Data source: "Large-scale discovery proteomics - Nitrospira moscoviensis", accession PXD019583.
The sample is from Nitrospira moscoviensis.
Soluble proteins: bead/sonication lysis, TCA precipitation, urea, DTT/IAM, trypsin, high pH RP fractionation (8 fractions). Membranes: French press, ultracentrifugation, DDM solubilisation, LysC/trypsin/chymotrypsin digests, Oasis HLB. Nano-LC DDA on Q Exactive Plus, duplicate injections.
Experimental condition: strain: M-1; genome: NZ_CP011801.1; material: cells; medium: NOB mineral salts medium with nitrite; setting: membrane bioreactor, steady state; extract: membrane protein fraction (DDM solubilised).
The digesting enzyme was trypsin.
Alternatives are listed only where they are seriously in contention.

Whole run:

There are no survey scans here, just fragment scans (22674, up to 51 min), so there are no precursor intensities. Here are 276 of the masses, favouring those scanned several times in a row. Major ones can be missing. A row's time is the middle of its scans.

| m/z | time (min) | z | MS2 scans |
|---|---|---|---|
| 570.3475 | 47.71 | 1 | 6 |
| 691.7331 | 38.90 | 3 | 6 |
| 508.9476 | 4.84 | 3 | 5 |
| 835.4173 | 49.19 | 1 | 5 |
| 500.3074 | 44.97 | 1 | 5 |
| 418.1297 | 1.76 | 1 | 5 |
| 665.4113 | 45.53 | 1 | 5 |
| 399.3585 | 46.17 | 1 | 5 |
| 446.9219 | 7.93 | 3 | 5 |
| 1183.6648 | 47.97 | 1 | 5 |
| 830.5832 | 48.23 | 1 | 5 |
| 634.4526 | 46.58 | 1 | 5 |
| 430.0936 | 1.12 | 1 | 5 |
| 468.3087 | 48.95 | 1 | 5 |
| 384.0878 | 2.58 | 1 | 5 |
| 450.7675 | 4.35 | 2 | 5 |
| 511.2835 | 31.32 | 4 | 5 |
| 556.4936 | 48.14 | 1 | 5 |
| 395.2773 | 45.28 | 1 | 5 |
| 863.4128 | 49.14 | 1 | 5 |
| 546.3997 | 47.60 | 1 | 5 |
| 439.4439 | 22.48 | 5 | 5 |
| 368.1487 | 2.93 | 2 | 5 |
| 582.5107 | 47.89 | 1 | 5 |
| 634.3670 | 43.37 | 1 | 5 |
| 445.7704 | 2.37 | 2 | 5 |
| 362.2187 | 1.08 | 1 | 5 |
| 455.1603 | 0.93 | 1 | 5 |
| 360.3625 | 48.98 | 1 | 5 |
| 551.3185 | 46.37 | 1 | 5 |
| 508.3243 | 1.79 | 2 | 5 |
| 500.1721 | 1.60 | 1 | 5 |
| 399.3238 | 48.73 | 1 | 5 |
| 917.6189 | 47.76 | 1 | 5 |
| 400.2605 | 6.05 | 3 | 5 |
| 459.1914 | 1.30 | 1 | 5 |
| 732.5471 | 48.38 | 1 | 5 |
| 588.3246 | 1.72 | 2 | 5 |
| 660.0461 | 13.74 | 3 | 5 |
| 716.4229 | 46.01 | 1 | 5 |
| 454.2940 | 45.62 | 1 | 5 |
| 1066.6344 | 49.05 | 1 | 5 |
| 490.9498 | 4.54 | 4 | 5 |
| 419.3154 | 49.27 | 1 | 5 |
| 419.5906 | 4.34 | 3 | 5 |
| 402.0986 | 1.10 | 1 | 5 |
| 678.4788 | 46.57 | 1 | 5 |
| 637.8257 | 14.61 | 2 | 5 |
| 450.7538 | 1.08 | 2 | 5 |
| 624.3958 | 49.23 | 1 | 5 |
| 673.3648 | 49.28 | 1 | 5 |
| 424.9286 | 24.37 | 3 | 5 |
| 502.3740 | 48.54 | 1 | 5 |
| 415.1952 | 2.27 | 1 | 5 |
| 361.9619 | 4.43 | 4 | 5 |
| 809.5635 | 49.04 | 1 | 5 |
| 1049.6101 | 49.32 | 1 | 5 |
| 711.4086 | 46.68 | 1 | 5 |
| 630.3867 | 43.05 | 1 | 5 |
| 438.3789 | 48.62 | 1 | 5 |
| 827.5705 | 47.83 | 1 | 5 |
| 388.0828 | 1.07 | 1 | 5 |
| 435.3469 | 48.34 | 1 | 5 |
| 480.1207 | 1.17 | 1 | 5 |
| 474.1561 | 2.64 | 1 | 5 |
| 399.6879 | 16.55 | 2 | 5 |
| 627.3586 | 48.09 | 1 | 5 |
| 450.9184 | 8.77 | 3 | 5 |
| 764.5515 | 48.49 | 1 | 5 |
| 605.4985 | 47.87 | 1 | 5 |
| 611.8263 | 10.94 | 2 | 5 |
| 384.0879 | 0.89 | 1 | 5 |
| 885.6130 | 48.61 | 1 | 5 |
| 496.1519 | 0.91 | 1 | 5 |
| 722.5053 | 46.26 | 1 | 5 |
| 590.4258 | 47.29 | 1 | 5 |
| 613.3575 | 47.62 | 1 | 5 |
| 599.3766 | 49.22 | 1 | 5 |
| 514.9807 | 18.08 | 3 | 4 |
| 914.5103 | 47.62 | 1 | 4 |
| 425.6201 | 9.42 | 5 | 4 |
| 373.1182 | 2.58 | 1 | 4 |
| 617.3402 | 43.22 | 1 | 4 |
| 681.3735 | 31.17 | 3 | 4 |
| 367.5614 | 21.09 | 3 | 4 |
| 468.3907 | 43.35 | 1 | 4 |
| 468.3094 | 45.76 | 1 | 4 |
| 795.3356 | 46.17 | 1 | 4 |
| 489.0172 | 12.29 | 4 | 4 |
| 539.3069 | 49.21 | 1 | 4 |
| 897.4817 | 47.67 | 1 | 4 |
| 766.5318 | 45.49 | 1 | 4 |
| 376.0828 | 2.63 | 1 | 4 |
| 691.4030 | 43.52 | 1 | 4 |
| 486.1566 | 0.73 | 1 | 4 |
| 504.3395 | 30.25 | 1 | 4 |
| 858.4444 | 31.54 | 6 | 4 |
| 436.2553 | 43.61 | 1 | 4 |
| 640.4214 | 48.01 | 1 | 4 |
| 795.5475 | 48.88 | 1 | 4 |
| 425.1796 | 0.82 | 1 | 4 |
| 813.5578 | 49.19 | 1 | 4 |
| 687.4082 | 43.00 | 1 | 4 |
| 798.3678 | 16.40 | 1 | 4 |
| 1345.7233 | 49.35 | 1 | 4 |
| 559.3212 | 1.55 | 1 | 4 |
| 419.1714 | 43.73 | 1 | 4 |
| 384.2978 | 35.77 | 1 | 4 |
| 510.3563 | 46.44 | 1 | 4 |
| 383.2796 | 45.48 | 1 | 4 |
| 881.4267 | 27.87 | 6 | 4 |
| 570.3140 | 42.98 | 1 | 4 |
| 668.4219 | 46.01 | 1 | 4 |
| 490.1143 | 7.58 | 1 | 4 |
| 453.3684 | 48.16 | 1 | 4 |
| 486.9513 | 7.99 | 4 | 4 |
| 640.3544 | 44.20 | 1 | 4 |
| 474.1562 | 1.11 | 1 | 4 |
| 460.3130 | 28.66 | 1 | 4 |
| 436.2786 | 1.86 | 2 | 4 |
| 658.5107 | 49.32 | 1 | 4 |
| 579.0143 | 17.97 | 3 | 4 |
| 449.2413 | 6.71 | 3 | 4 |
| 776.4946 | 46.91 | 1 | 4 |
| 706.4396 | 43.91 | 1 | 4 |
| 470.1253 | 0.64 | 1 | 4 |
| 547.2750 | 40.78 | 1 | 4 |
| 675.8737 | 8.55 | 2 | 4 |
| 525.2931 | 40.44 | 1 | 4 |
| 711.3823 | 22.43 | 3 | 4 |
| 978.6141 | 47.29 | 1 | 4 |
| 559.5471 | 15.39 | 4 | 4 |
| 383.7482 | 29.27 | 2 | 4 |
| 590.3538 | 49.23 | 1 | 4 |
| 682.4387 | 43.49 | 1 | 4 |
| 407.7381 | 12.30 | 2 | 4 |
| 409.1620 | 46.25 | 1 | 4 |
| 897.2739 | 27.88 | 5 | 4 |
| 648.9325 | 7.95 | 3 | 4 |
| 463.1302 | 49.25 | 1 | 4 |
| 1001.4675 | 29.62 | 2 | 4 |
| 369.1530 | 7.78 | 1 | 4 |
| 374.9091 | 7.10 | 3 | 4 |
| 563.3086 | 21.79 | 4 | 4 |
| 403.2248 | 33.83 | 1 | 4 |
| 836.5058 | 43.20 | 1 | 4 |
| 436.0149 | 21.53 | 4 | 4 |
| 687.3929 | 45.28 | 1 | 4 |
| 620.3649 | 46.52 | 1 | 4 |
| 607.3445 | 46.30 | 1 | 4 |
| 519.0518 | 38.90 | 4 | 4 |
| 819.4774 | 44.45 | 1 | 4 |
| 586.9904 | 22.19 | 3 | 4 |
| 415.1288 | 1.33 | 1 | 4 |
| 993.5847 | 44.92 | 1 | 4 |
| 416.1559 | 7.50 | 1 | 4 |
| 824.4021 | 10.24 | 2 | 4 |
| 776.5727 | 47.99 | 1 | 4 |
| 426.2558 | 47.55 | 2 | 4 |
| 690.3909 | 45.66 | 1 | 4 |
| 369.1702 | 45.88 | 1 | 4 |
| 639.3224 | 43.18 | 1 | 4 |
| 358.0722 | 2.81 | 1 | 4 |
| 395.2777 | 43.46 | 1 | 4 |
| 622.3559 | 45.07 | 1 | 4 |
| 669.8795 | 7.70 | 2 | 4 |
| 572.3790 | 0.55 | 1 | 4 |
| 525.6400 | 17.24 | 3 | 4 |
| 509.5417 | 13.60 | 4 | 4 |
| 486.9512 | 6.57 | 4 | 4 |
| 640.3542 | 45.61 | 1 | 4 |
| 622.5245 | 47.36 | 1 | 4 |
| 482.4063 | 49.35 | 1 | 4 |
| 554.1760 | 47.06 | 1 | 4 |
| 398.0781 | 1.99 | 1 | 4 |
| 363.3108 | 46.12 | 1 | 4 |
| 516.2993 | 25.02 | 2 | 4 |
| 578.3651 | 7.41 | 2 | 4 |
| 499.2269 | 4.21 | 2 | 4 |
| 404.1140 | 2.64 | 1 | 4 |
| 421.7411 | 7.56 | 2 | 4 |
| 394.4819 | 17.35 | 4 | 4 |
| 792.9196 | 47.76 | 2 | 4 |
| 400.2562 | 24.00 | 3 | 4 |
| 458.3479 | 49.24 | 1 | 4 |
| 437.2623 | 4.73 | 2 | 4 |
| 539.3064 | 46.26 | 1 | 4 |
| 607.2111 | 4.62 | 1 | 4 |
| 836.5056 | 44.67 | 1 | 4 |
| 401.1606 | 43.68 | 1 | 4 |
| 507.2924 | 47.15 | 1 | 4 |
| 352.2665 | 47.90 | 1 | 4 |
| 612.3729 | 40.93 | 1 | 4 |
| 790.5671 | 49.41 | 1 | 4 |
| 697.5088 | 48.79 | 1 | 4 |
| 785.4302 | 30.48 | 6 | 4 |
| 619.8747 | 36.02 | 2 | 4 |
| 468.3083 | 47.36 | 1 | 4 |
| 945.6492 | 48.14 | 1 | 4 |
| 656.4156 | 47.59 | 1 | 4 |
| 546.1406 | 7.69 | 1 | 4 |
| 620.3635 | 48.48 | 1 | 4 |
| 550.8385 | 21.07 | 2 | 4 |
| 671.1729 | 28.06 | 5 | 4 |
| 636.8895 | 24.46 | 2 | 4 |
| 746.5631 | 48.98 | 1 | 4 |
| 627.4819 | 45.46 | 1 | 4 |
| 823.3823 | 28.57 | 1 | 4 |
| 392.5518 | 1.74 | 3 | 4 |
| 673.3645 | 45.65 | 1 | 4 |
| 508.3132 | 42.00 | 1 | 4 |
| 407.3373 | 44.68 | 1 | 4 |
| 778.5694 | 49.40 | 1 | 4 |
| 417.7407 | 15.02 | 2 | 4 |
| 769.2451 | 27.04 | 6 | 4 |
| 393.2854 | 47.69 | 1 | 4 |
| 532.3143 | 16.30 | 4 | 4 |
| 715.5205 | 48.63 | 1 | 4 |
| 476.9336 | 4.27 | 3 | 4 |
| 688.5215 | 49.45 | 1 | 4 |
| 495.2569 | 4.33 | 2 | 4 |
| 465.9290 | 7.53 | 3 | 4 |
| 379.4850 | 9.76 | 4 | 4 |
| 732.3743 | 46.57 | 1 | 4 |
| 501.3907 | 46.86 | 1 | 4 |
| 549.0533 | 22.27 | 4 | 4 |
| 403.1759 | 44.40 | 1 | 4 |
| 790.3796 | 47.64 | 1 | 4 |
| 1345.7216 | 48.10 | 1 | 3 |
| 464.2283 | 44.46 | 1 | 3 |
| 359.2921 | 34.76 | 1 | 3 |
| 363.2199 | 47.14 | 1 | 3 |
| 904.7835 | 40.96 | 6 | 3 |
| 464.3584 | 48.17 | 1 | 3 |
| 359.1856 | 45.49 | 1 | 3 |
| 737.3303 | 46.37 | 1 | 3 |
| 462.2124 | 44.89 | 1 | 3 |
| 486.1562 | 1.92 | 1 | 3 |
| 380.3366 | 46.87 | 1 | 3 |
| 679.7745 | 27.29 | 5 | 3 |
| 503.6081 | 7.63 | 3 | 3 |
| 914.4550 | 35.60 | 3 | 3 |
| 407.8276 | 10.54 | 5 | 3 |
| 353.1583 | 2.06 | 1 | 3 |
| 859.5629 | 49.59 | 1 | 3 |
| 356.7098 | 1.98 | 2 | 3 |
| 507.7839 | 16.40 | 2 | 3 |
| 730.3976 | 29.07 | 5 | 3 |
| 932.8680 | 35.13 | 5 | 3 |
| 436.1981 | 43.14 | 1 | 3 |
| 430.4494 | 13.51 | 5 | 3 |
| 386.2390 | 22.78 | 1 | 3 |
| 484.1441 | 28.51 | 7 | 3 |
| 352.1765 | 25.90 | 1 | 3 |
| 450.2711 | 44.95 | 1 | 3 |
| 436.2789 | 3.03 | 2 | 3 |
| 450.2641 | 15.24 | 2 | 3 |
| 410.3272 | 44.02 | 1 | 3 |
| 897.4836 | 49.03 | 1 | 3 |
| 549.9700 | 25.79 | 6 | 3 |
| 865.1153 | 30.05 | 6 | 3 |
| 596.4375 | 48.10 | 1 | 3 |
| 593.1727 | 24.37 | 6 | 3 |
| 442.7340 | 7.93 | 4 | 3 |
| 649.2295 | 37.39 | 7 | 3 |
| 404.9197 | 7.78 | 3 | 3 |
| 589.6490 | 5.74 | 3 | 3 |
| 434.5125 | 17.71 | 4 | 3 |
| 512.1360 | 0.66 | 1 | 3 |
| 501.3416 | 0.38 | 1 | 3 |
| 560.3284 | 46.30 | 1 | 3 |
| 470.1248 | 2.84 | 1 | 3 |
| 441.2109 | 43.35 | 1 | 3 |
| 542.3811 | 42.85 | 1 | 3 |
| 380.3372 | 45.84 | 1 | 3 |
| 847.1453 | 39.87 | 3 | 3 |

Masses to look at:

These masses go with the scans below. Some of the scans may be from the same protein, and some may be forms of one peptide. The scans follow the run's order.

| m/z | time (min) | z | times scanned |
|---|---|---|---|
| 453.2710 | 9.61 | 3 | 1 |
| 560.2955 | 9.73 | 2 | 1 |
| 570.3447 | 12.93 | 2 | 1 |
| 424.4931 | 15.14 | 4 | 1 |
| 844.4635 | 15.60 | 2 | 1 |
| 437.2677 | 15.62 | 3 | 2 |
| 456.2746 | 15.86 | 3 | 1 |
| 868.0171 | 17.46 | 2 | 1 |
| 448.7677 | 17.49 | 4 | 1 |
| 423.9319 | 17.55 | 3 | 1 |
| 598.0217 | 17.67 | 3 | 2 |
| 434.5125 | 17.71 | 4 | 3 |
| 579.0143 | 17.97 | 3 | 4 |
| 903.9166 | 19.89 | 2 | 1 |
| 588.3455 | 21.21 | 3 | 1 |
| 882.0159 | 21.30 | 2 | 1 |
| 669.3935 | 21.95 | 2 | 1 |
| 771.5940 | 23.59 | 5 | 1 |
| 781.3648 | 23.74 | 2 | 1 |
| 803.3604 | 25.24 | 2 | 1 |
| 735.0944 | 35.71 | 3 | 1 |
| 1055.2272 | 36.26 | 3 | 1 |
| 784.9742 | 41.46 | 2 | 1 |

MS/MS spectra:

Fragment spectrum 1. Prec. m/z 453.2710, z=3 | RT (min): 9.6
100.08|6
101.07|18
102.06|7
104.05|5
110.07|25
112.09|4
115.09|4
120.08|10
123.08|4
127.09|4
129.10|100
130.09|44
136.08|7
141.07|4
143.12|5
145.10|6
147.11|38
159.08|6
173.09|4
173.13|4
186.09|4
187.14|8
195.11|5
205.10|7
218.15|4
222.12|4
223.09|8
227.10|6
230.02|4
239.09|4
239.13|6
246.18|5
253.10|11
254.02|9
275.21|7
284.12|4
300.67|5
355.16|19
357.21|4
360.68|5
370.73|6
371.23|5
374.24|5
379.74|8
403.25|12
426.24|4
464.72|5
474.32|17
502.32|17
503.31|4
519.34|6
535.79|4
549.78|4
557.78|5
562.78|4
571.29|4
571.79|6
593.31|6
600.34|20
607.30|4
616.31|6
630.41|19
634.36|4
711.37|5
Peptide matches:
1) RVFVKQPEQVK | 99%
Protein: NADH-quinone oxidoreductase subunit B (nuoB, A0A0K2G6K9)
Peak labels: {"Imm-Q": 101.07, "Imm-E": 102.06, "Imm-R-NH3": 112.09, "Imm-F": 120.08, "y1-H2O": 129.10, "y1-NH3": 130.09, "y1": 147.11, "y2": 246.18, "y5²⁺": 300.67, "int(QPE)": 355.16, "y3-NH3": 357.21, "b6-H2O²⁺": 370.73, "y3": 374.24, "b6²⁺": 379.74, "b3": 403.25, "a4": 474.32, "b4": 502.32, "y5": 600.34, "b5": 630.41, "y6-NH3": 711.37}

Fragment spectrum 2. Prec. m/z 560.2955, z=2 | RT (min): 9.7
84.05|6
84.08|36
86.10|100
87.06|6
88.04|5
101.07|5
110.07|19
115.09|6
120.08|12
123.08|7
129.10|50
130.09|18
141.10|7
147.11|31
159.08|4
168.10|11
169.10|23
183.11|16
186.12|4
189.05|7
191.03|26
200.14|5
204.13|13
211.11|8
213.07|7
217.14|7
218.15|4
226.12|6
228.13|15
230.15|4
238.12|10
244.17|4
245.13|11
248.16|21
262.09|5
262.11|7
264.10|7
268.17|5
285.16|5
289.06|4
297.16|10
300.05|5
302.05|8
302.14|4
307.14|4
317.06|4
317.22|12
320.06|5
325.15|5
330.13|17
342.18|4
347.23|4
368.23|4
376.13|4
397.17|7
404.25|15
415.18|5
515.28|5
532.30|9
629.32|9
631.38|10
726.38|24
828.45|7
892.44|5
Peptide matches:
1) LNNM(ox)VQGVTK | 99%
Protein: Large ribosomal subunit protein uL6 (rplF, A0A0K2G9V7)
Peak labels: {"Imm-Q-NH3": 84.05, "Imm-K-NH3": 84.08, "Imm-L/I": 86.10, "Imm-N": 87.06, "Imm-Q": 101.07, "y1-H2O": 129.10, "y1-NH3": 130.09, "y1": 147.11, "a2": 200.14, "b2-NH3": 211.11, "b2": 228.13, "y2-H2O": 230.15, "y2": 248.16, "int(VQG)": 285.16, "b3-NH3": 325.15, "b3": 342.18, "y3": 347.23, "int(NNM(ox))": 376.13, "y4": 404.25, "y5-NH3": 515.28, "y5": 532.30, "y6": 631.38}

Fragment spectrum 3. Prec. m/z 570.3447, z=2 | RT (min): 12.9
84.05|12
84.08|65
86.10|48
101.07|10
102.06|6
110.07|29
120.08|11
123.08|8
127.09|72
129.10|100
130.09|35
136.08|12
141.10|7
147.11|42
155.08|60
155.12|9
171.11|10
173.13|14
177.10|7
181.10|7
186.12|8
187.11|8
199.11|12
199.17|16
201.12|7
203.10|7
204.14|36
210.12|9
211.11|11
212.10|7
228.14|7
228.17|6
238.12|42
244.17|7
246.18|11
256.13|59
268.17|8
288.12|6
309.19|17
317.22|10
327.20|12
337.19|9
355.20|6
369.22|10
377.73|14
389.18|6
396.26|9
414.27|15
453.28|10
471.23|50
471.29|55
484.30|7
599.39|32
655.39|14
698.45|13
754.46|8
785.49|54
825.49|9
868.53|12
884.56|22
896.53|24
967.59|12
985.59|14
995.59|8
Peptide matches:
1) GPTVSVKGPLGK | 99%
Protein: Large ribosomal subunit protein uL6 (rplF, A0A0K2G9V7)
Peak labels: {"Imm-K-NH3": 84.08, "Imm-L/I": 86.10, "a2": 127.09, "y1-H2O": 129.10, "y1-NH3": 130.09, "y1": 147.11, "b2": 155.08, "int(LG)": 171.11, "int(TV-CO)": 173.13, "int(PT-H2O)": 181.10, "y2-H2O": 186.12, "y2-NH3": 187.11, "int(PT)": 199.11, "int(TV)": 201.12, "y2": 204.14, "a3": 228.14, "int(VK)": 228.17, "b3-H2O": 238.12, "b3": 256.13, "int(GPL)": 268.17, "y3": 317.22, "a4": 327.20, "b4-H2O": 337.19, "b4": 355.20, "y4-H2O": 396.26, "y4": 414.27, "y5": 471.29, "y10-H2O²⁺": 484.30, "y6": 599.39, "y7": 698.45, "y8": 785.49, "y9": 884.56, "y10-H2O": 967.59, "y10": 985.59}

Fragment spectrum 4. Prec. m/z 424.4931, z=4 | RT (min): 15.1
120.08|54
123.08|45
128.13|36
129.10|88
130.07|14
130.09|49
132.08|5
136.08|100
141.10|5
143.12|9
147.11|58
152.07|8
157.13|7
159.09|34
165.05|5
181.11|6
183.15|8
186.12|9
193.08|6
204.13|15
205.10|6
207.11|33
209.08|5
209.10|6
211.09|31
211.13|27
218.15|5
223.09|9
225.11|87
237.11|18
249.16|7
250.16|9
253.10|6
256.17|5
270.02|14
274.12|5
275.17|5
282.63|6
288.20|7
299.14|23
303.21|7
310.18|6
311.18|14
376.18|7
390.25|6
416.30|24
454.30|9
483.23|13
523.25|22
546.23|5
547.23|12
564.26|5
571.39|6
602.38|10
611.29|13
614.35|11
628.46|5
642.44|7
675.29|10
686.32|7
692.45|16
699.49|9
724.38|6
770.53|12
Peptide matches:
1) M(ox)RQDQIHAALRIVK | 95%
Protein: Endonuclease III (nth, A0A0K2GJT8)
Peak labels: {"y1-H2O": 129.10, "y1-NH3": 130.09, "y1": 147.11, "b4²⁺": 274.12, "y8²⁺": 454.30, "b4-CH4SO": 483.23, "b4": 547.23, "b5-CH4SO": 611.29, "y5": 628.46, "b5": 675.29, "y6": 699.49, "b6-CH4SO": 724.38, "y7": 770.53}

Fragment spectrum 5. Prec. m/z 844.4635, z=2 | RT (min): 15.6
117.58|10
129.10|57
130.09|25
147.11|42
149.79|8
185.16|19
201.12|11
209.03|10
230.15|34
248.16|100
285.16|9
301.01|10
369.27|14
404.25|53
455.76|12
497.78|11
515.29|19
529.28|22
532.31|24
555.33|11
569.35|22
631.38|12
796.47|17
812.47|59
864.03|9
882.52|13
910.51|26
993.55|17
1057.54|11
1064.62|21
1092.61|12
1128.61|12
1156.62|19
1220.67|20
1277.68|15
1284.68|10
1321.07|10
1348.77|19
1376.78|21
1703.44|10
Against scan 2, the neutral mass is about 568.34 Da heavier. The peaks in common include scan 2's y1, y2, y4, y5 and y6. Shifted by that mass: scan 2's b2 to 796.47 (b7 here), b3 to 910.51 (b8 here).
Peptide matches:
1) LVRAELNNM(ox)VQGVTK | 99%
Protein: Large ribosomal subunit protein uL6 (rplF, A0A0K2G9V7)
Peak labels: {"y1-H2O": 129.10, "y1-NH3": 130.09, "y1": 147.11, "a2": 185.16, "int(VT)": 201.12, "y2-H2O": 230.15, "y2": 248.16, "int(VQG)": 285.16, "b3": 369.27, "y4": 404.25, "b8²⁺": 455.76, "y5-NH3": 515.29, "b9²⁺": 529.28, "y5": 532.31, "b5": 569.35, "y6": 631.38, "b7": 796.47, "parent-CH4SO²⁺": 812.47, "a8": 882.52, "b8": 910.51, "b9-CH4SO": 993.55, "b9": 1057.54, "b10-CH4SO": 1092.61, "b10": 1156.62, "b11": 1284.68}

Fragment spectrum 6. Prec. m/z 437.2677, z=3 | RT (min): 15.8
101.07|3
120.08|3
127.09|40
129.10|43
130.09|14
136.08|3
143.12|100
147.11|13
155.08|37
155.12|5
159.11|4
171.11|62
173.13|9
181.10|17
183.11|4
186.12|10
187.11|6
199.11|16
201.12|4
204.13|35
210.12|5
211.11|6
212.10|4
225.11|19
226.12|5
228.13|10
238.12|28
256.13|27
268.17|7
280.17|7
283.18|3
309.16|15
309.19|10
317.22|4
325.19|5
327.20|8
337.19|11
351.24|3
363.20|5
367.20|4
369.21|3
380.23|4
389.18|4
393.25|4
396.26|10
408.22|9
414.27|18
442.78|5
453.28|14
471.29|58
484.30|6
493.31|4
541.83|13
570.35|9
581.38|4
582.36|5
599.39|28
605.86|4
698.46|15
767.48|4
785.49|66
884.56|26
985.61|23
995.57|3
Against scan 3, the neutral mass is about 170.11 Da heavier. Shared peaks include scan 3's y3, y4, y5, y6, y7, y8, y9 and y10. Moved by the same mass: scan 3's b2 to 325.19 (b4 here).
Peptide matches:
1) VAGPTVSVKGPLGK | 99%
Protein: Large ribosomal subunit protein uL6 (rplF, A0A0K2G9V7)
Peak labels: {"int(GP-CO)": 127.09, "y1-H2O": 129.10, "y1-NH3": 130.09, "a2": 143.12, "y1": 147.11, "int(GP)": 155.08, "y3²⁺": 159.11, "b2": 171.11, "int(TV-CO)": 173.13, "int(PT-H2O)": 181.10, "int(TV-H2O)": 183.11, "y2-H2O": 186.12, "y2-NH3": 187.11, "int(PT)": 199.11, "int(TV)": 201.12, "y2": 204.13, "b3-H2O": 210.12, "int(AGP)": 226.12, "b3": 228.13, "int(GPT-H2O)": 238.12, "int(GPT)": 256.13, "int(GPL)": 268.17, "int(KGP)": 283.18, "y3": 317.22, "b4": 325.19, "y8²⁺": 393.25, "y4-H2O": 396.26, "b5-H2O": 408.22, "y4": 414.27, "y9²⁺": 442.78, "y5": 471.29, "y10-H2O²⁺": 484.30, "y10²⁺": 493.31, "y11²⁺": 541.83, "y12²⁺": 570.35, "y6-NH3": 582.36, "y6": 599.39, "y13²⁺": 605.86, "y7": 698.46, "y8-H2O": 767.48, "y8": 785.49, "y9": 884.56, "y10": 985.61}

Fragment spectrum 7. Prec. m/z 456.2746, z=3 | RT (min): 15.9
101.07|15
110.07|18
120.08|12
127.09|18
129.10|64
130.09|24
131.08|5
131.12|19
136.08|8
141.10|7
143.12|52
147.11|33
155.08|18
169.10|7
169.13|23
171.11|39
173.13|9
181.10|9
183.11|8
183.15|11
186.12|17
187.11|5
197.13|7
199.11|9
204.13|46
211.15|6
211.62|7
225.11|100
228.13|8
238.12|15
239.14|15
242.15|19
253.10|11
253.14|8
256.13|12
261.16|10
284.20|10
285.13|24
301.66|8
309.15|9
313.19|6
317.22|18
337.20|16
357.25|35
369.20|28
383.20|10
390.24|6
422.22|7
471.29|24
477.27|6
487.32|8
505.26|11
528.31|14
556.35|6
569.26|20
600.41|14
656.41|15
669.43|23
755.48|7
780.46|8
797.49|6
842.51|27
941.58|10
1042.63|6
Peptide matches:
1) VAGPTVSVK(cam)GPLGK | 45%
2) something unlisted | 55%
Protein: Large ribosomal subunit protein uL6 (rplF, A0A0K2G9V7), if the peptide is right
Peak labels: {"y1-H2O": 129.10, "y1-NH3": 130.09, "a2": 143.12, "y1": 147.11, "b2": 171.11, "y2-H2O": 186.12, "y2-NH3": 187.11, "y2": 204.13, "b3": 228.13, "int(GPT-H2O)": 238.12, "int(GPT)": 256.13, "y3": 317.22, "y5": 471.29, "b10²⁺": 477.27, "y6": 656.41, "y7": 755.48, "y8": 842.51, "y9": 941.58, "y10": 1042.63}

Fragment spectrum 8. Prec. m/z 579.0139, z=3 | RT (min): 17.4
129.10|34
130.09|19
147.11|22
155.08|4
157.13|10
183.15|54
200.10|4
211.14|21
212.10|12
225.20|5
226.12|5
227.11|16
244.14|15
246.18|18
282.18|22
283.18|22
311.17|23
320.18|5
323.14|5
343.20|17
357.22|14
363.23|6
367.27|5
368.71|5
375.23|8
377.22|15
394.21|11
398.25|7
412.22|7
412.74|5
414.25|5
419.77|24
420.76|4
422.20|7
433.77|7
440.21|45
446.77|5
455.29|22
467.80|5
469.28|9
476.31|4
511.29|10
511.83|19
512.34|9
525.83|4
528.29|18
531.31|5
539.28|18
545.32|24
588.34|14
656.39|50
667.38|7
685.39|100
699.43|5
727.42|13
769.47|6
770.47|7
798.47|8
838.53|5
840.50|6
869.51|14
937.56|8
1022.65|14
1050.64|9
Peptide matches:
1) SRIGNKPIAIPGGVEVK | 99%
Protein: Large ribosomal subunit protein uL6 (rplF, A0A0K2G9V7)
Peak labels: {"y1-H2O": 129.10, "y1-NH3": 130.09, "y1": 147.11, "int(PG)": 155.08, "int(PI-CO)": 183.15, "int(PI)": 211.14, "int(PGG)": 212.10, "b2-NH3": 227.11, "b2": 244.14, "y2": 246.18, "int(PIA)": 282.18, "int(PGGV)": 311.17, "b6-NH3²⁺": 320.18, "y7²⁺": 343.20, "y3-H2O": 357.22, "b7-NH3²⁺": 368.71, "y3": 375.23, "b7²⁺": 377.22, "b4": 414.25, "b8²⁺": 433.77, "int(PGGVE)": 440.21, "b9²⁺": 469.28, "b10²⁺": 525.83, "b5": 528.29, "y5": 531.31, "int(PGGVEV)": 539.28, "y6": 588.34, "b6": 656.39, "y7-H2O": 667.38, "y7": 685.39, "y8": 798.47, "y9": 869.51, "b9": 937.56, "a10": 1022.65, "b10": 1050.64}

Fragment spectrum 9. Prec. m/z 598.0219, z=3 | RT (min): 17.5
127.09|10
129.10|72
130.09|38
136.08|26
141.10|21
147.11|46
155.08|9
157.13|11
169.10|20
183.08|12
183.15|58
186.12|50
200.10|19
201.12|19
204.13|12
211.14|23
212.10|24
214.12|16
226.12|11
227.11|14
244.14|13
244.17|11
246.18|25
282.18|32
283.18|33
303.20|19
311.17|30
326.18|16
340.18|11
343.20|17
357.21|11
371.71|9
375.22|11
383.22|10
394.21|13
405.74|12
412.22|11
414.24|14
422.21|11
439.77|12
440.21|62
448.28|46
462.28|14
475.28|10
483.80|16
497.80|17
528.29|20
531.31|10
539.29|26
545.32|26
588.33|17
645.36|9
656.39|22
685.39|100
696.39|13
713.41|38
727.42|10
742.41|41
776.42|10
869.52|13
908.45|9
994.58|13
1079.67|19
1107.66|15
Compared with scan 8, the neutral mass is about 57.02 Da heavier. Recurring here: that scan's y1, y2, y3, y5, y6, y7, y7²⁺ and y9. Shifted by that mass, divided by the ion's charge: that scan's b6 to 713.41, b7²⁺ to 405.74, b8²⁺ to 462.28, b9 to 994.58, b9²⁺ to 497.80.
Peptide matches:
1) SRIGNK(cam)PIAIPGGVEVK | 75%
2) something unlisted | 25%
Protein: Large ribosomal subunit protein uL6 (rplF, A0A0K2G9V7), if the peptide is right
Peak labels: {"y1-H2O": 129.10, "y1-NH3": 130.09, "y1": 147.11, "int(PGG)": 212.10, "int(GGV)": 214.12, "b2-NH3": 227.11, "b2": 244.14, "y2": 246.18, "int(PIA)": 282.18, "int(PGGV)": 311.17, "y7²⁺": 343.20, "y3-H2O": 357.21, "y3": 375.22, "b7²⁺": 405.74, "int(PGGVE)": 440.21, "b8²⁺": 462.28, "b9²⁺": 497.80, "b5": 528.29, "y5": 531.31, "int(PGGVEV)": 539.29, "y6": 588.33, "y7": 685.39, "b6-NH3": 696.39, "b6": 713.41, "y9": 869.52, "b9": 994.58, "a10": 1079.67, "b10": 1107.66}

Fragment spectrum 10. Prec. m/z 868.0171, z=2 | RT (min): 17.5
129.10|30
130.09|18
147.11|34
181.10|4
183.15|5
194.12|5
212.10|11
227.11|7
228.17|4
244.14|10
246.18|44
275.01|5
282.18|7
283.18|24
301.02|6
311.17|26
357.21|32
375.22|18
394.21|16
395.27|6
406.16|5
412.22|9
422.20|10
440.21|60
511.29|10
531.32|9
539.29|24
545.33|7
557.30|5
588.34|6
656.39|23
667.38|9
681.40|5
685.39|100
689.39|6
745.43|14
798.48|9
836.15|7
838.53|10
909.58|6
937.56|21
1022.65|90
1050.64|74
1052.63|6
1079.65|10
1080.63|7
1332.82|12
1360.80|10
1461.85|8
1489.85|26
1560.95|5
Same neutral mass as scan 8, in a different charge state and at about the same time. Shared peaks include scan 8's b10, y1, y2, y3, y5, y6, y7 and y8.
Peptide matches:
1) SRIGNKPIAIPGGVEVK | 99%
Protein: Large ribosomal subunit protein uL6 (rplF, A0A0K2G9V7)
Peak labels: {"y1-H2O": 129.10, "y1-NH3": 130.09, "y1": 147.11, "int(PGG)": 212.10, "b2-NH3": 227.11, "y2-H2O": 228.17, "b2": 244.14, "y2": 246.18, "int(PIA)": 282.18, "int(PGGV)": 311.17, "y3-H2O": 357.21, "y3": 375.22, "int(PIAI)": 395.27, "int(PGGVE)": 440.21, "y5": 531.32, "int(PGGVEV)": 539.29, "y6": 588.34, "b6": 656.39, "y7-H2O": 667.38, "y7": 685.39, "b15²⁺": 745.43, "y8": 798.48, "b9": 937.56, "a10": 1022.65, "b10": 1050.64, "y11": 1079.65, "a14": 1332.82, "b14": 1360.80, "a15": 1461.85, "b15": 1489.85}

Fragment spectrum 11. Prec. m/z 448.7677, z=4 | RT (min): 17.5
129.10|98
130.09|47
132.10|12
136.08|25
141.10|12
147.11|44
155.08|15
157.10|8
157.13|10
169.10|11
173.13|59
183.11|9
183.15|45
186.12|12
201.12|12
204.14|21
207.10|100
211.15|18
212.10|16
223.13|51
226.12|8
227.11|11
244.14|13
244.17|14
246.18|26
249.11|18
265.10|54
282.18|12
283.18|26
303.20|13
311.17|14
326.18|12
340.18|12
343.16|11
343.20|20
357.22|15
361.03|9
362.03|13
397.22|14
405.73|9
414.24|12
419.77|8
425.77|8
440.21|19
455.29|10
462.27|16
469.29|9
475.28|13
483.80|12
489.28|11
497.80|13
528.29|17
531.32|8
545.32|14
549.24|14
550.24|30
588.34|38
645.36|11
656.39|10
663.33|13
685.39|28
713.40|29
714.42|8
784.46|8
Against scan 8, the neutral mass is about 57.02 Da heavier. Recurring here: that scan's b2, b5, y1, y2, y5, y6, y7 and y7²⁺. Moved by the same mass, divided by the ion's charge: scan 8's b6 to 713.40, b7²⁺ to 405.73, b8²⁺ to 462.27, b9²⁺ to 497.80.
Peptide matches:
1) SRIGNK(cam)PIAIPGGVEVK | 75%
2) something unlisted | 25%
Protein: Large ribosomal subunit protein uL6 (rplF, A0A0K2G9V7), if the peptide is right
Peak labels: {"y1-H2O": 129.10, "y1-NH3": 130.09, "y1": 147.11, "int(PGG)": 212.10, "b2-NH3": 227.11, "b2": 244.14, "y2": 246.18, "int(PIA)": 282.18, "int(PGGV)": 311.17, "int(GGVE)": 343.16, "y7²⁺": 343.20, "y3-H2O": 357.22, "b4-NH3": 397.22, "b7²⁺": 405.73, "int(PGGVE)": 440.21, "b8²⁺": 462.27, "b9-NH3²⁺": 489.28, "b9²⁺": 497.80, "b5": 528.29, "y5": 531.32, "y6": 588.34, "y7": 685.39, "b6": 713.40}

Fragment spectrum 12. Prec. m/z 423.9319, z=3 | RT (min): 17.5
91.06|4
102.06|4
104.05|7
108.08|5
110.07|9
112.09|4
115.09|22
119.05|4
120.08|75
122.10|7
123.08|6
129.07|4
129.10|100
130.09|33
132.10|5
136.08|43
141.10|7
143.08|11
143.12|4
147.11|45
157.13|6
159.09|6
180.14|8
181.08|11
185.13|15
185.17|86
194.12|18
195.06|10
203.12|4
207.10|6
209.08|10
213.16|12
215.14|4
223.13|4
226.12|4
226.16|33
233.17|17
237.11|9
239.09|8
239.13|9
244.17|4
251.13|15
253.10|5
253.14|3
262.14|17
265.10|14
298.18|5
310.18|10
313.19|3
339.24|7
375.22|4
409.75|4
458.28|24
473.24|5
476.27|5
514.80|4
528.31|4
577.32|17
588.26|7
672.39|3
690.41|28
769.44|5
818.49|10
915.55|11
Peptide matches:
1) VIAAPKITTLDK | 99%
Protein: Putative Type IV pili biogenesis protein PilQ (NITMOv2_1246, A0A0K2G9X9)
Peak labels: {"y1-H2O": 129.10, "y1-NH3": 130.09, "y1": 147.11, "a2": 185.17, "b2": 213.16, "y2": 262.14, "int(PKI)": 339.24, "y3": 375.22, "y7²⁺": 409.75, "y8²⁺": 458.28, "y4": 476.27, "y5": 577.32, "y6-H2O": 672.39, "y6": 690.41, "y7": 818.49, "y8": 915.55}

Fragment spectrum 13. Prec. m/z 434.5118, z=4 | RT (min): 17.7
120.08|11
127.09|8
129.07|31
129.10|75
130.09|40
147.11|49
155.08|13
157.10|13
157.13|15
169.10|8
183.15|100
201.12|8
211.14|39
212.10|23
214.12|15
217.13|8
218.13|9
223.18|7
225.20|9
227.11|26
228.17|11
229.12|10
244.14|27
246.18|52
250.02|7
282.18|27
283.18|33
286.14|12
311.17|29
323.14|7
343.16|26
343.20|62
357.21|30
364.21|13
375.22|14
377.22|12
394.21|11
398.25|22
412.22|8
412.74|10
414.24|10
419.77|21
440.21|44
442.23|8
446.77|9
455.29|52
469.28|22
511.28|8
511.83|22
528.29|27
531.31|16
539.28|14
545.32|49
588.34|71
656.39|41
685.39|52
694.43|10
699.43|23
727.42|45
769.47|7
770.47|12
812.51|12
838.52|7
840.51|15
Same neutral mass as scan 10, in a different charge state and at about the same time. The peaks in common include that scan's b2, b6, y1, y2, y3, y5, y6 and y7.
Peptide matches:
1) SRIGNKPIAIPGGVEVK | 99%
Protein: Large ribosomal subunit protein uL6 (rplF, A0A0K2G9V7)
Peak labels: {"y1-H2O": 129.10, "y1-NH3": 130.09, "y1": 147.11, "int(PGG)": 212.10, "int(GGV)": 214.12, "b2-NH3": 227.11, "y2-H2O": 228.17, "b2": 244.14, "y2": 246.18, "int(PIA)": 282.18, "int(GVE)": 286.14, "int(PGGV)": 311.17, "int(GGVE)": 343.16, "y7²⁺": 343.20, "y3-H2O": 357.21, "y3": 375.22, "b7²⁺": 377.22, "int(PGGVE)": 440.21, "b9²⁺": 469.28, "b5": 528.29, "y5": 531.31, "int(PGGVEV)": 539.28, "y6": 588.34, "b6": 656.39, "y7": 685.39}

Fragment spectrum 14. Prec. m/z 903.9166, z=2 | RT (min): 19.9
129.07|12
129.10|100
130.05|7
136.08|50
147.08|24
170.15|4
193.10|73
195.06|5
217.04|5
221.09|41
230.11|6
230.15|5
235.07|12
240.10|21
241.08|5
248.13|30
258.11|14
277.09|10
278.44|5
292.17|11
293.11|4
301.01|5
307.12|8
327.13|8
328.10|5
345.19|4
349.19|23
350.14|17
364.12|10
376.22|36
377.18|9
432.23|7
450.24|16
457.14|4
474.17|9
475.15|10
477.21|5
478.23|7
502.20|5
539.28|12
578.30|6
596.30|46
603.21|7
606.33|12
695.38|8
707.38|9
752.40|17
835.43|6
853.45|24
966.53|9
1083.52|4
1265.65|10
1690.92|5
Peptide matches:
1) GYEQSM(ox)EITGVGYKTQ | 99%
Protein: Large ribosomal subunit protein uL6 (rplF, A0A0K2G9V7)
Peak labels: {"y1-H2O": 129.07, "y1-NH3": 130.05, "Imm-Y": 136.08, "y1": 147.08, "a2": 193.10, "b2": 221.09, "y2-H2O": 230.11, "int(KT)": 230.15, "int(SM(ox))": 235.07, "int(EQ-H2O)": 240.10, "y2": 248.13, "int(EQ)": 258.11, "int(M(ox)E)": 277.09, "int(YK)": 292.17, "int(YE)": 293.11, "int(GYK)": 349.19, "b3": 350.14, "int(SM(ox)E)": 364.12, "y3": 376.22, "int(GVGY)": 377.18, "int(GYKT)": 450.24, "int(SM(ox)EI)": 477.21, "y4": 539.28, "y5-H2O": 578.30, "y5": 596.30, "y6": 695.38, "y7": 752.40, "y8-H2O": 835.43, "y8": 853.45, "y9": 966.53, "y12-CH4SO": 1265.65}

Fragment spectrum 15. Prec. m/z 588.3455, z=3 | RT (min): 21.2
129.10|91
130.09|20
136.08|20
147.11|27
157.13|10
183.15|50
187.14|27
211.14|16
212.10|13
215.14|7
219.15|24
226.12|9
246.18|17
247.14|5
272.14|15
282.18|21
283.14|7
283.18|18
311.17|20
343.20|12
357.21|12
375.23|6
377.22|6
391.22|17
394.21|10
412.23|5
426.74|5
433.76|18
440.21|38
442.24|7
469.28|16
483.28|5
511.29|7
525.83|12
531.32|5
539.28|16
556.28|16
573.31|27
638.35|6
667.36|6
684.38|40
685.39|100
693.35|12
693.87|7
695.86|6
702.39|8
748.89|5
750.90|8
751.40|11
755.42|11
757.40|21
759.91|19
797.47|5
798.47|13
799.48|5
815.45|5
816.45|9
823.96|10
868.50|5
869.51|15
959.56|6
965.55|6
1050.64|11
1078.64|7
Against scan 8, the neutral mass is about 27.99 Da heavier. Shared peaks include scan 8's y1, y2, y3, y5, y7, y7²⁺, y8 and y9. Moved by the same mass, divided by the ion's charge: scan 8's b2 to 272.14, b4 to 442.24, b5 to 556.28, b6 to 684.38, b7²⁺ to 391.22.
Peptide matches:
1) (fo)-SRIGNKPIAIPGGVEVK | 80%
2) S(fo)RIGNKPIAIPGGVEVK | 5%
3) something unlisted | 15%
Protein: Large ribosomal subunit protein uL6 (rplF, A0A0K2G9V7)
Peak labels (top candidate): {"y1-H2O": 129.10, "y1-NH3": 130.09, "y1": 147.11, "int(PGG)": 212.10, "y2": 246.18, "b2": 272.14, "int(PIA)": 282.18, "int(PGGV)": 311.17, "y7²⁺": 343.20, "y3-H2O": 357.21, "y3": 375.23, "b7²⁺": 391.22, "y9-NH3²⁺": 426.74, "int(PGGVE)": 440.21, "b4": 442.24, "b9²⁺": 483.28, "y5": 531.32, "int(PGGVEV)": 539.28, "b5": 556.28, "b6": 684.38, "y7": 685.39, "y8": 798.47, "y9": 869.51, "b9": 965.55, "a10": 1050.64, "b10": 1078.64}

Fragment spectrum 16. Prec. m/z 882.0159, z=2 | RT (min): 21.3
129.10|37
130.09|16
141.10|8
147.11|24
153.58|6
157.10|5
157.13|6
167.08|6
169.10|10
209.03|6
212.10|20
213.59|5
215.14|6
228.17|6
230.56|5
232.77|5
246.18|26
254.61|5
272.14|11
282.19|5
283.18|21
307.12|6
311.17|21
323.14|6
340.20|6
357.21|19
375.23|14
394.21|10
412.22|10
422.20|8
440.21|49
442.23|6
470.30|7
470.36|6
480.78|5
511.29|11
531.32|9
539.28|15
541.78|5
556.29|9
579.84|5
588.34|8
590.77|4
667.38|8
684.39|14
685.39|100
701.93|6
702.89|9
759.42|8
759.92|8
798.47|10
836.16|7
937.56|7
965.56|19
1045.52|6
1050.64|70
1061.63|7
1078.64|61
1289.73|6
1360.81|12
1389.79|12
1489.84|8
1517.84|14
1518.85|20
Against scan 8, this peptide measures about 28.00 Da heavier. Shared peaks include scan 8's y1, y2, y3, y5, y6, y7 and y8. Moved by the same mass: scan 8's b2 to 272.14, b5 to 556.29, b6 to 684.39, b9 to 965.56, b10 to 1078.64.
Peptide matches:
1) (fo)-SRIGNKPIAIPGGVEVK | 85%
2) something unlisted | 15%
Protein: Large ribosomal subunit protein uL6 (rplF, A0A0K2G9V7)
Peak labels: {"y1-H2O": 129.10, "y1-NH3": 130.09, "y1": 147.11, "int(GV)": 157.10, "int(PGG)": 212.10, "y2-H2O": 228.17, "y2": 246.18, "b2": 272.14, "int(PGGV)": 311.17, "int(NKP)": 340.20, "y3-H2O": 357.21, "y3": 375.23, "int(PGGVE)": 440.21, "y5": 531.32, "int(PGGVEV)": 539.28, "b5": 556.29, "b11-NH3²⁺": 579.84, "y6": 588.34, "y7-H2O": 667.38, "b6": 684.39, "y7": 685.39, "b15²⁺": 759.42, "b15²⁺+i": 759.92, "y8": 798.47, "a9": 937.56, "b9": 965.56, "a10": 1050.64, "b10-NH3": 1061.63, "b10": 1078.64, "b13": 1289.73, "y14-H2O": 1360.81, "b15": 1517.84, "b15+i": 1518.85}

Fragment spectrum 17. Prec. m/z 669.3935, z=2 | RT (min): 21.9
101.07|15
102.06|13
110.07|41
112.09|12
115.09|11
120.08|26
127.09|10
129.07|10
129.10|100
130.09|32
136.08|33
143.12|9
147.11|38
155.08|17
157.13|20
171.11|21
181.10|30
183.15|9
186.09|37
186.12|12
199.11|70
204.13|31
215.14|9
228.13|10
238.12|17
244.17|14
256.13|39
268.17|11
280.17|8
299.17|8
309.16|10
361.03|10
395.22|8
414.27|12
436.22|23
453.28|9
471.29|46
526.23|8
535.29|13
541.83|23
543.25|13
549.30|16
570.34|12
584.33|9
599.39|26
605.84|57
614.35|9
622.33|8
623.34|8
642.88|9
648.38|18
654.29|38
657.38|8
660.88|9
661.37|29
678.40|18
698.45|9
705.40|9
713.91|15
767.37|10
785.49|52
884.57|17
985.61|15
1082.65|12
Relative to scan 6, the neutral mass is about 27.99 Da heavier. Recurring here: that scan's y4, y5, y6, y7, y8, y10, y11²⁺ and y12²⁺. Shifted by that mass: that scan's b2 to 199.11, b3 to 256.13.
Peptide matches:
1) (fo)-VAGPTVSVKGPLGK | 80%
2) something unlisted | 20%
Protein: Large ribosomal subunit protein uL6 (rplF, A0A0K2G9V7), if the peptide is right
Peak labels: {"int(AG-CO)": 101.07, "int(GP-CO)": 127.09, "int(AG)": 129.07, "y1-H2O": 129.10, "y1-NH3": 130.09, "y1": 147.11, "int(GP)": 155.08, "a2": 171.11, "b2-H2O": 181.10, "y2-H2O": 186.12, "b2": 199.11, "y2": 204.13, "a3": 228.13, "b3-H2O": 238.12, "b3": 256.13, "int(GPL)": 268.17, "y4": 414.27, "b5-H2O": 436.22, "y5": 471.29, "b6-H2O": 535.29, "y11²⁺": 541.83, "y12²⁺": 570.34, "y6": 599.39, "parent-NH3²⁺": 660.88, "y7": 698.45, "y8": 785.49, "y10": 985.61}

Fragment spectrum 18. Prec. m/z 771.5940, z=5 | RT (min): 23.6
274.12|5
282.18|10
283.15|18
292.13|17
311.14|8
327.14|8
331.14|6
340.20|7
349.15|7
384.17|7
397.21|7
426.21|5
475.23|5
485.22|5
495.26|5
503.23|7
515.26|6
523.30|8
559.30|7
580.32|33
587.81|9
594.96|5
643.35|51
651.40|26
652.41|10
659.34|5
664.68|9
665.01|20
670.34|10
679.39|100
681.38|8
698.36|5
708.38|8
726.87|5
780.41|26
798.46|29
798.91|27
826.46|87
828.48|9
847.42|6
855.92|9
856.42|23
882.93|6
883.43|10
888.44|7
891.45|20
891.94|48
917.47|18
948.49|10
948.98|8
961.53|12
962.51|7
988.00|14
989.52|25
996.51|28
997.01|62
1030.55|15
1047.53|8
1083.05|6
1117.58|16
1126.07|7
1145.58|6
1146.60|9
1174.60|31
Peptide matches: none found

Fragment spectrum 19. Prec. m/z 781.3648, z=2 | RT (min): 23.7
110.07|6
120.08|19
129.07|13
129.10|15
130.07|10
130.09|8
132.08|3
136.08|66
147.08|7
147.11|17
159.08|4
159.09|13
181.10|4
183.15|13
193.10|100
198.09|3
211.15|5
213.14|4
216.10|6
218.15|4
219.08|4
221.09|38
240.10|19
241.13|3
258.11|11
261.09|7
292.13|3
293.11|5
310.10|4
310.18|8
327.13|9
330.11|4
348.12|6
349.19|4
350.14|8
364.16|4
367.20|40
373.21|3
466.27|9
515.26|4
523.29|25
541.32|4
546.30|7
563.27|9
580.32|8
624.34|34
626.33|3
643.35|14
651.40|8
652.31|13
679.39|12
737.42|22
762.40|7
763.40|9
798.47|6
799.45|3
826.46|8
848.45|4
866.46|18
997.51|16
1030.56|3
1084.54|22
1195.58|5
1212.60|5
Peptide matches:
1) GYEQSMEITGVGYK | 99%
Protein: Large ribosomal subunit protein uL6 (rplF, A0A0K2G9V7)
Peak labels: {"y1-H2O": 129.10, "y1-NH3": 130.09, "Imm-Y": 136.08, "y1": 147.11, "int(TG)": 159.08, "a2": 193.10, "int(QS-H2O)": 198.09, "int(QS)": 216.10, "int(SM)": 219.08, "b2": 221.09, "int(EQ-H2O)": 240.10, "int(EQ)": 258.11, "int(ME)": 261.09, "int(YE)": 293.11, "y2": 310.18, "int(SME-H2O)": 330.11, "int(SME)": 348.12, "y3-H2O": 349.19, "b3": 350.14, "y3": 367.20, "y4": 466.27, "y5": 523.29, "y6": 624.34, "y7": 737.42, "y8-H2O": 848.45, "y8": 866.46, "y9": 997.51, "y10": 1084.54, "y11-NH3": 1195.58, "y11": 1212.60}

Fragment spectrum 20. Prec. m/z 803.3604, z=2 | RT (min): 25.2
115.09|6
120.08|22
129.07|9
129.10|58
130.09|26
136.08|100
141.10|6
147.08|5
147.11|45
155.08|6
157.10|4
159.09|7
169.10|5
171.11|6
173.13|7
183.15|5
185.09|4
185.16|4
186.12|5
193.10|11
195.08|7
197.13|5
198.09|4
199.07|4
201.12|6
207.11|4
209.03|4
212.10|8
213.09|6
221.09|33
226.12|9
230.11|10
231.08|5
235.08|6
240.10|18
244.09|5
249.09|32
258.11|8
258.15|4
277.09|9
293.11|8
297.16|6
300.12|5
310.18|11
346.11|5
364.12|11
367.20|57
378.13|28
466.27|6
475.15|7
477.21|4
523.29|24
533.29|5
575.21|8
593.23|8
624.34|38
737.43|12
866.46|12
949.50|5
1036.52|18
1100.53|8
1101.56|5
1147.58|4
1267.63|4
Compared with scan 19, the neutral mass is about 43.99 Da heavier. Shared peaks include scan 19's y1, y2, y3, y4, y5, y6, y7 and y8.
Peptide matches:
1) (fo)-GYEQSM(ox)EITGVGYK | 85%
2) something unlisted | 15%
Protein: Large ribosomal subunit protein uL6 (rplF, A0A0K2G9V7)
Peak labels: {"y1-H2O": 129.10, "y1-NH3": 130.09, "Imm-Y": 136.08, "y1": 147.11, "int(GV)": 157.10, "a2": 221.09, "int(EQ-CO)": 230.11, "b2-H2O": 231.08, "int(SM(ox))": 235.08, "int(EQ-H2O)": 240.10, "b2": 249.09, "int(EQ)": 258.11, "int(TGV)": 258.15, "int(M(ox)E)": 277.09, "int(YE)": 293.11, "y2": 310.18, "int(SM(ox)E-H2O)": 346.11, "int(SM(ox)E)": 364.12, "y3": 367.20, "b3": 378.13, "y4": 466.27, "int(SM(ox)EI)": 477.21, "y5": 523.29, "b5-H2O": 575.21, "b5": 593.23, "y6": 624.34, "y7": 737.43, "y8": 866.46, "y9-CH4SO": 949.50, "y10": 1100.53}

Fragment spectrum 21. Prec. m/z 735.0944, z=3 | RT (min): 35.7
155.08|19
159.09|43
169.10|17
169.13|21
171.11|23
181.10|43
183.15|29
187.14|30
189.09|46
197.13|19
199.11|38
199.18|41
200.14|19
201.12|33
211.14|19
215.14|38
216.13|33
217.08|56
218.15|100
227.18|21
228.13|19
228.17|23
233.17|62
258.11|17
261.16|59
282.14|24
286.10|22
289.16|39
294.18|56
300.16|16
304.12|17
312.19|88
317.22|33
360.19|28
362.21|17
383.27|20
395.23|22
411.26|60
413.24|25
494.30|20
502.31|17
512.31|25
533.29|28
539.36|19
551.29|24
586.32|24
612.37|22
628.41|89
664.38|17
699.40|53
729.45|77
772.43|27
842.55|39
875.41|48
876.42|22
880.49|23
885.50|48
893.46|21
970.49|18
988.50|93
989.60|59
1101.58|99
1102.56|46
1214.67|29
Peptide matches:
1) SESVSKQELLIFLTPTIVKA | 99%
Protein: Putative Type IV pili biogenesis protein PilQ (NITMOv2_1246, A0A0K2G9X9)
Peak labels: {"a2": 189.09, "y2-H2O": 200.14, "y2-NH3": 201.12, "b2": 217.08, "y2": 218.15, "int(TPT-H2O)": 282.14, "b3-H2O": 286.10, "int(LTP-H2O)": 294.18, "int(TPT)": 300.16, "b3": 304.12, "int(LTP)": 312.19, "y3": 317.22, "int(FLT)": 362.21, "int(PTIV)": 411.26, "int(LTPT)": 413.24, "int(PTIVK)": 539.36, "b10²⁺": 551.29, "y6": 628.41, "y7": 729.45, "y8": 842.55, "b8": 875.41, "b9-H2O": 970.49, "b9": 988.50, "y9": 989.60, "b10": 1101.58, "b11": 1214.67}

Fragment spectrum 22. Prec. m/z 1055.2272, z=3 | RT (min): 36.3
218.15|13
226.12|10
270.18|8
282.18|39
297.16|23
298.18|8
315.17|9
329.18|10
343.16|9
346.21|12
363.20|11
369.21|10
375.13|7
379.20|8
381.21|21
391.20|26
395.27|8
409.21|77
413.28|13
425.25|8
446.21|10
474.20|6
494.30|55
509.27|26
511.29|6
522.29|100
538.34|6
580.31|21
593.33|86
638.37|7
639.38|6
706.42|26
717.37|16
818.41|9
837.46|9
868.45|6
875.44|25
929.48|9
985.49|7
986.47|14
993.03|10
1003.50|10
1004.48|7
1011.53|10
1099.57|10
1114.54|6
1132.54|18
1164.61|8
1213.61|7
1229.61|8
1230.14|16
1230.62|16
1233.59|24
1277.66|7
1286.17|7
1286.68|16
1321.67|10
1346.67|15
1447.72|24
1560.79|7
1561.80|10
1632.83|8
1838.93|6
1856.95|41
Peptide matches:
1) (pyro)-QLSPLALMEGGVKPQAITLTEQGTHAYQAK | 99%
Protein: Uncharacterized protein (NITMOv2_1456, A0A0K2GAA6)
Peak labels: {"y2": 218.15, "int(PQ)": 226.12, "int(PLA)": 282.18, "int(PQA)": 297.16, "int(LSP)": 298.18, "y3-NH3": 329.18, "int(EGGV)": 343.16, "y3": 346.21, "int(SPLA)": 369.21, "int(MEGG)": 375.13, "a4": 381.21, "b4-H2O": 391.20, "int(PLAL)": 395.27, "b4": 409.21, "int(KPQA)": 425.25, "a5": 494.30, "y4": 509.27, "int(PQAIT)": 511.29, "b5": 522.29, "y5": 580.31, "b6": 593.33, "b7": 706.42, "y6": 717.37, "y7": 818.41, "b8": 837.46, "y8": 875.44, "y9-H2O": 985.49, "y9-NH3": 986.47, "y18²⁺": 993.03, "y9": 1003.50, "y21²⁺": 1099.57, "y10-H2O": 1114.54, "y10": 1132.54, "b23-H2O²⁺": 1164.61, "y23²⁺": 1229.61, "y11": 1233.59, "y24-NH3²⁺": 1277.66, "y24²⁺": 1286.17, "y24²⁺+i": 1286.68, "y25²⁺": 1321.67, "y12": 1346.67, "y13": 1447.72, "y14": 1560.79, "y14+i": 1561.80, "y17-H2O": 1838.93, "y17": 1856.95}

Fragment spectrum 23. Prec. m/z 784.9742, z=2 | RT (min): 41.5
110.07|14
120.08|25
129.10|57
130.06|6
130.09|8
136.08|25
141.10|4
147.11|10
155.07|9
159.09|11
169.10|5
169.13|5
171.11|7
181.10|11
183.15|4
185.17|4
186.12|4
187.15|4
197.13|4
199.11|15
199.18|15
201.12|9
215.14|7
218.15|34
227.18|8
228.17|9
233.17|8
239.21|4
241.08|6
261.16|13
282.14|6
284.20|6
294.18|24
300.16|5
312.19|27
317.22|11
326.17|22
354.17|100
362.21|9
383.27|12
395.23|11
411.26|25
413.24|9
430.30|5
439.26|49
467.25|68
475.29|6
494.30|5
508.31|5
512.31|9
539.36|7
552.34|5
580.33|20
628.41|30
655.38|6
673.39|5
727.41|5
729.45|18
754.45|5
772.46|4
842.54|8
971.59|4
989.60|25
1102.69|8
Compared with scan 21, this peptide measures about 634.33 Da lighter. Shared peaks include that scan's y2, y3, y6, y7, y8 and y9. Moved by the same mass: scan 21's b8 to 241.08 (b2 here), b9 to 354.17 (b3 here), b10 to 467.25 (b4 here), b11 to 580.33 (b5 here).
Peptide matches:
1) (pyro)-QELLIFLTPTIVKA | 99%
Protein: Putative Type IV pili biogenesis protein PilQ (NITMOv2_1246, A0A0K2G9X9)
Peak labels: {"Imm-F": 120.08, "int(TP-CO)": 171.11, "int(TP-H2O)": 181.10, "int(LT-CO)": 187.15, "int(LT-H2O)": 197.13, "int(TP)": 199.11, "int(LL-CO)": 199.18, "y2-NH3": 201.12, "int(LT)": 215.14, "y2": 218.15, "int(LL)": 227.18, "int(VK)": 228.17, "int(IF-CO)": 233.17, "b2": 241.08, "int(IF)": 261.16, "int(TPT-H2O)": 282.14, "int(LTP-H2O)": 294.18, "int(TPT)": 300.16, "int(LTP)": 312.19, "y3": 317.22, "a3": 326.17, "b3": 354.17, "int(FLT)": 362.21, "int(PTIV)": 411.26, "int(LTPT)": 413.24, "y4": 430.30, "a4": 439.26, "b4": 467.25, "int(IFLT)": 475.29, "int(PTIVK)": 539.36, "a5": 552.34, "b5": 580.33, "y6": 628.41, "b6": 727.41, "y7": 729.45, "y8": 842.54, "y9-H2O": 971.59, "y9": 989.60, "y10": 1102.69}

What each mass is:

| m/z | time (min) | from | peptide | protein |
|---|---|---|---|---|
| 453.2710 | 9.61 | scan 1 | RVFVKQPEQVK | nuoB |
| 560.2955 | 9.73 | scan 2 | LNNM(ox)VQGVTK | rplF |
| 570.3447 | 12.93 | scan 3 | GPTVSVKGPLGK | rplF |
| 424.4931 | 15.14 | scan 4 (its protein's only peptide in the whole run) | M(ox)RQDQIHAALRIVK | nth (rests on one peptide) |
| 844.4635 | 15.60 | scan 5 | LVRAELNNM(ox)VQGVTK | rplF |
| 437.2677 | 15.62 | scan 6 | VAGPTVSVKGPLGK | rplF |
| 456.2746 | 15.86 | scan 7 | VAGPTVSVK(cam)GPLGK (only a guess) | rplF, if the peptide is right |
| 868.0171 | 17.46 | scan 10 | SRIGNKPIAIPGGVEVK | rplF |
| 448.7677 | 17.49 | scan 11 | SRIGNK(cam)PIAIPGGVEVK (uncertain) | rplF, if the peptide is right |
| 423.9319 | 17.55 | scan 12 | VIAAPKITTLDK | Putative Type IV pili biogenesis protein PilQ (A0A0K2G9X9) |
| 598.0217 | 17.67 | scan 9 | SRIGNK(cam)PIAIPGGVEVK (uncertain) | rplF, if the peptide is right |
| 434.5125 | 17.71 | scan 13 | SRIGNKPIAIPGGVEVK | rplF |
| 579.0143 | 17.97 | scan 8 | SRIGNKPIAIPGGVEVK | rplF |
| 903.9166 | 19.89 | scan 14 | GYEQSM(ox)EITGVGYKTQ | rplF |
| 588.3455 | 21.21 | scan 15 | (fo)-SRIGNKPIAIPGGVEVK (site uncertain) | rplF |
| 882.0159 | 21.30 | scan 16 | (fo)-SRIGNKPIAIPGGVEVK | rplF |
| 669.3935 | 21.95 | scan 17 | (fo)-VAGPTVSVKGPLGK (uncertain) | rplF, if the peptide is right |
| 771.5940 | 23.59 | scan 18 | unlabelled | - |
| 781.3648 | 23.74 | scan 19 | GYEQSMEITGVGYK | rplF |
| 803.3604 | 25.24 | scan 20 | (fo)-GYEQSM(ox)EITGVGYK | rplF |
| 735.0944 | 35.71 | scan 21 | SESVSKQELLIFLTPTIVKA | Putative Type IV pili biogenesis protein PilQ (A0A0K2G9X9) |
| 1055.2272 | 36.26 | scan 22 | (pyro)-QLSPLALMEGGVKPQAITLTEQGTHAYQAK | Uncharacterized protein (A0A0K2GAA6) |
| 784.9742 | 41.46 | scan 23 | (pyro)-QELLIFLTPTIVKA | Putative Type IV pili biogenesis protein PilQ (A0A0K2G9X9) |

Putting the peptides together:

- Scans 2, 3, 5, 6, 8, 10, 13, 14, 15, 16, 19 and 20: 7 peptides of Large ribosomal subunit protein uL6 (rplF, A0A0K2G9V7). These scans cover residues 2-32 and 67-97 of its 178 residues. Scans 7, 9, 11 and 17 may belong here too.
- Scans 12, 21 and 23: 3 peptides of Putative Type IV pili biogenesis protein PilQ (NITMOv2_1246, A0A0K2G9X9). These scans cover residues 503-514 and 637-656 of its 656 residues.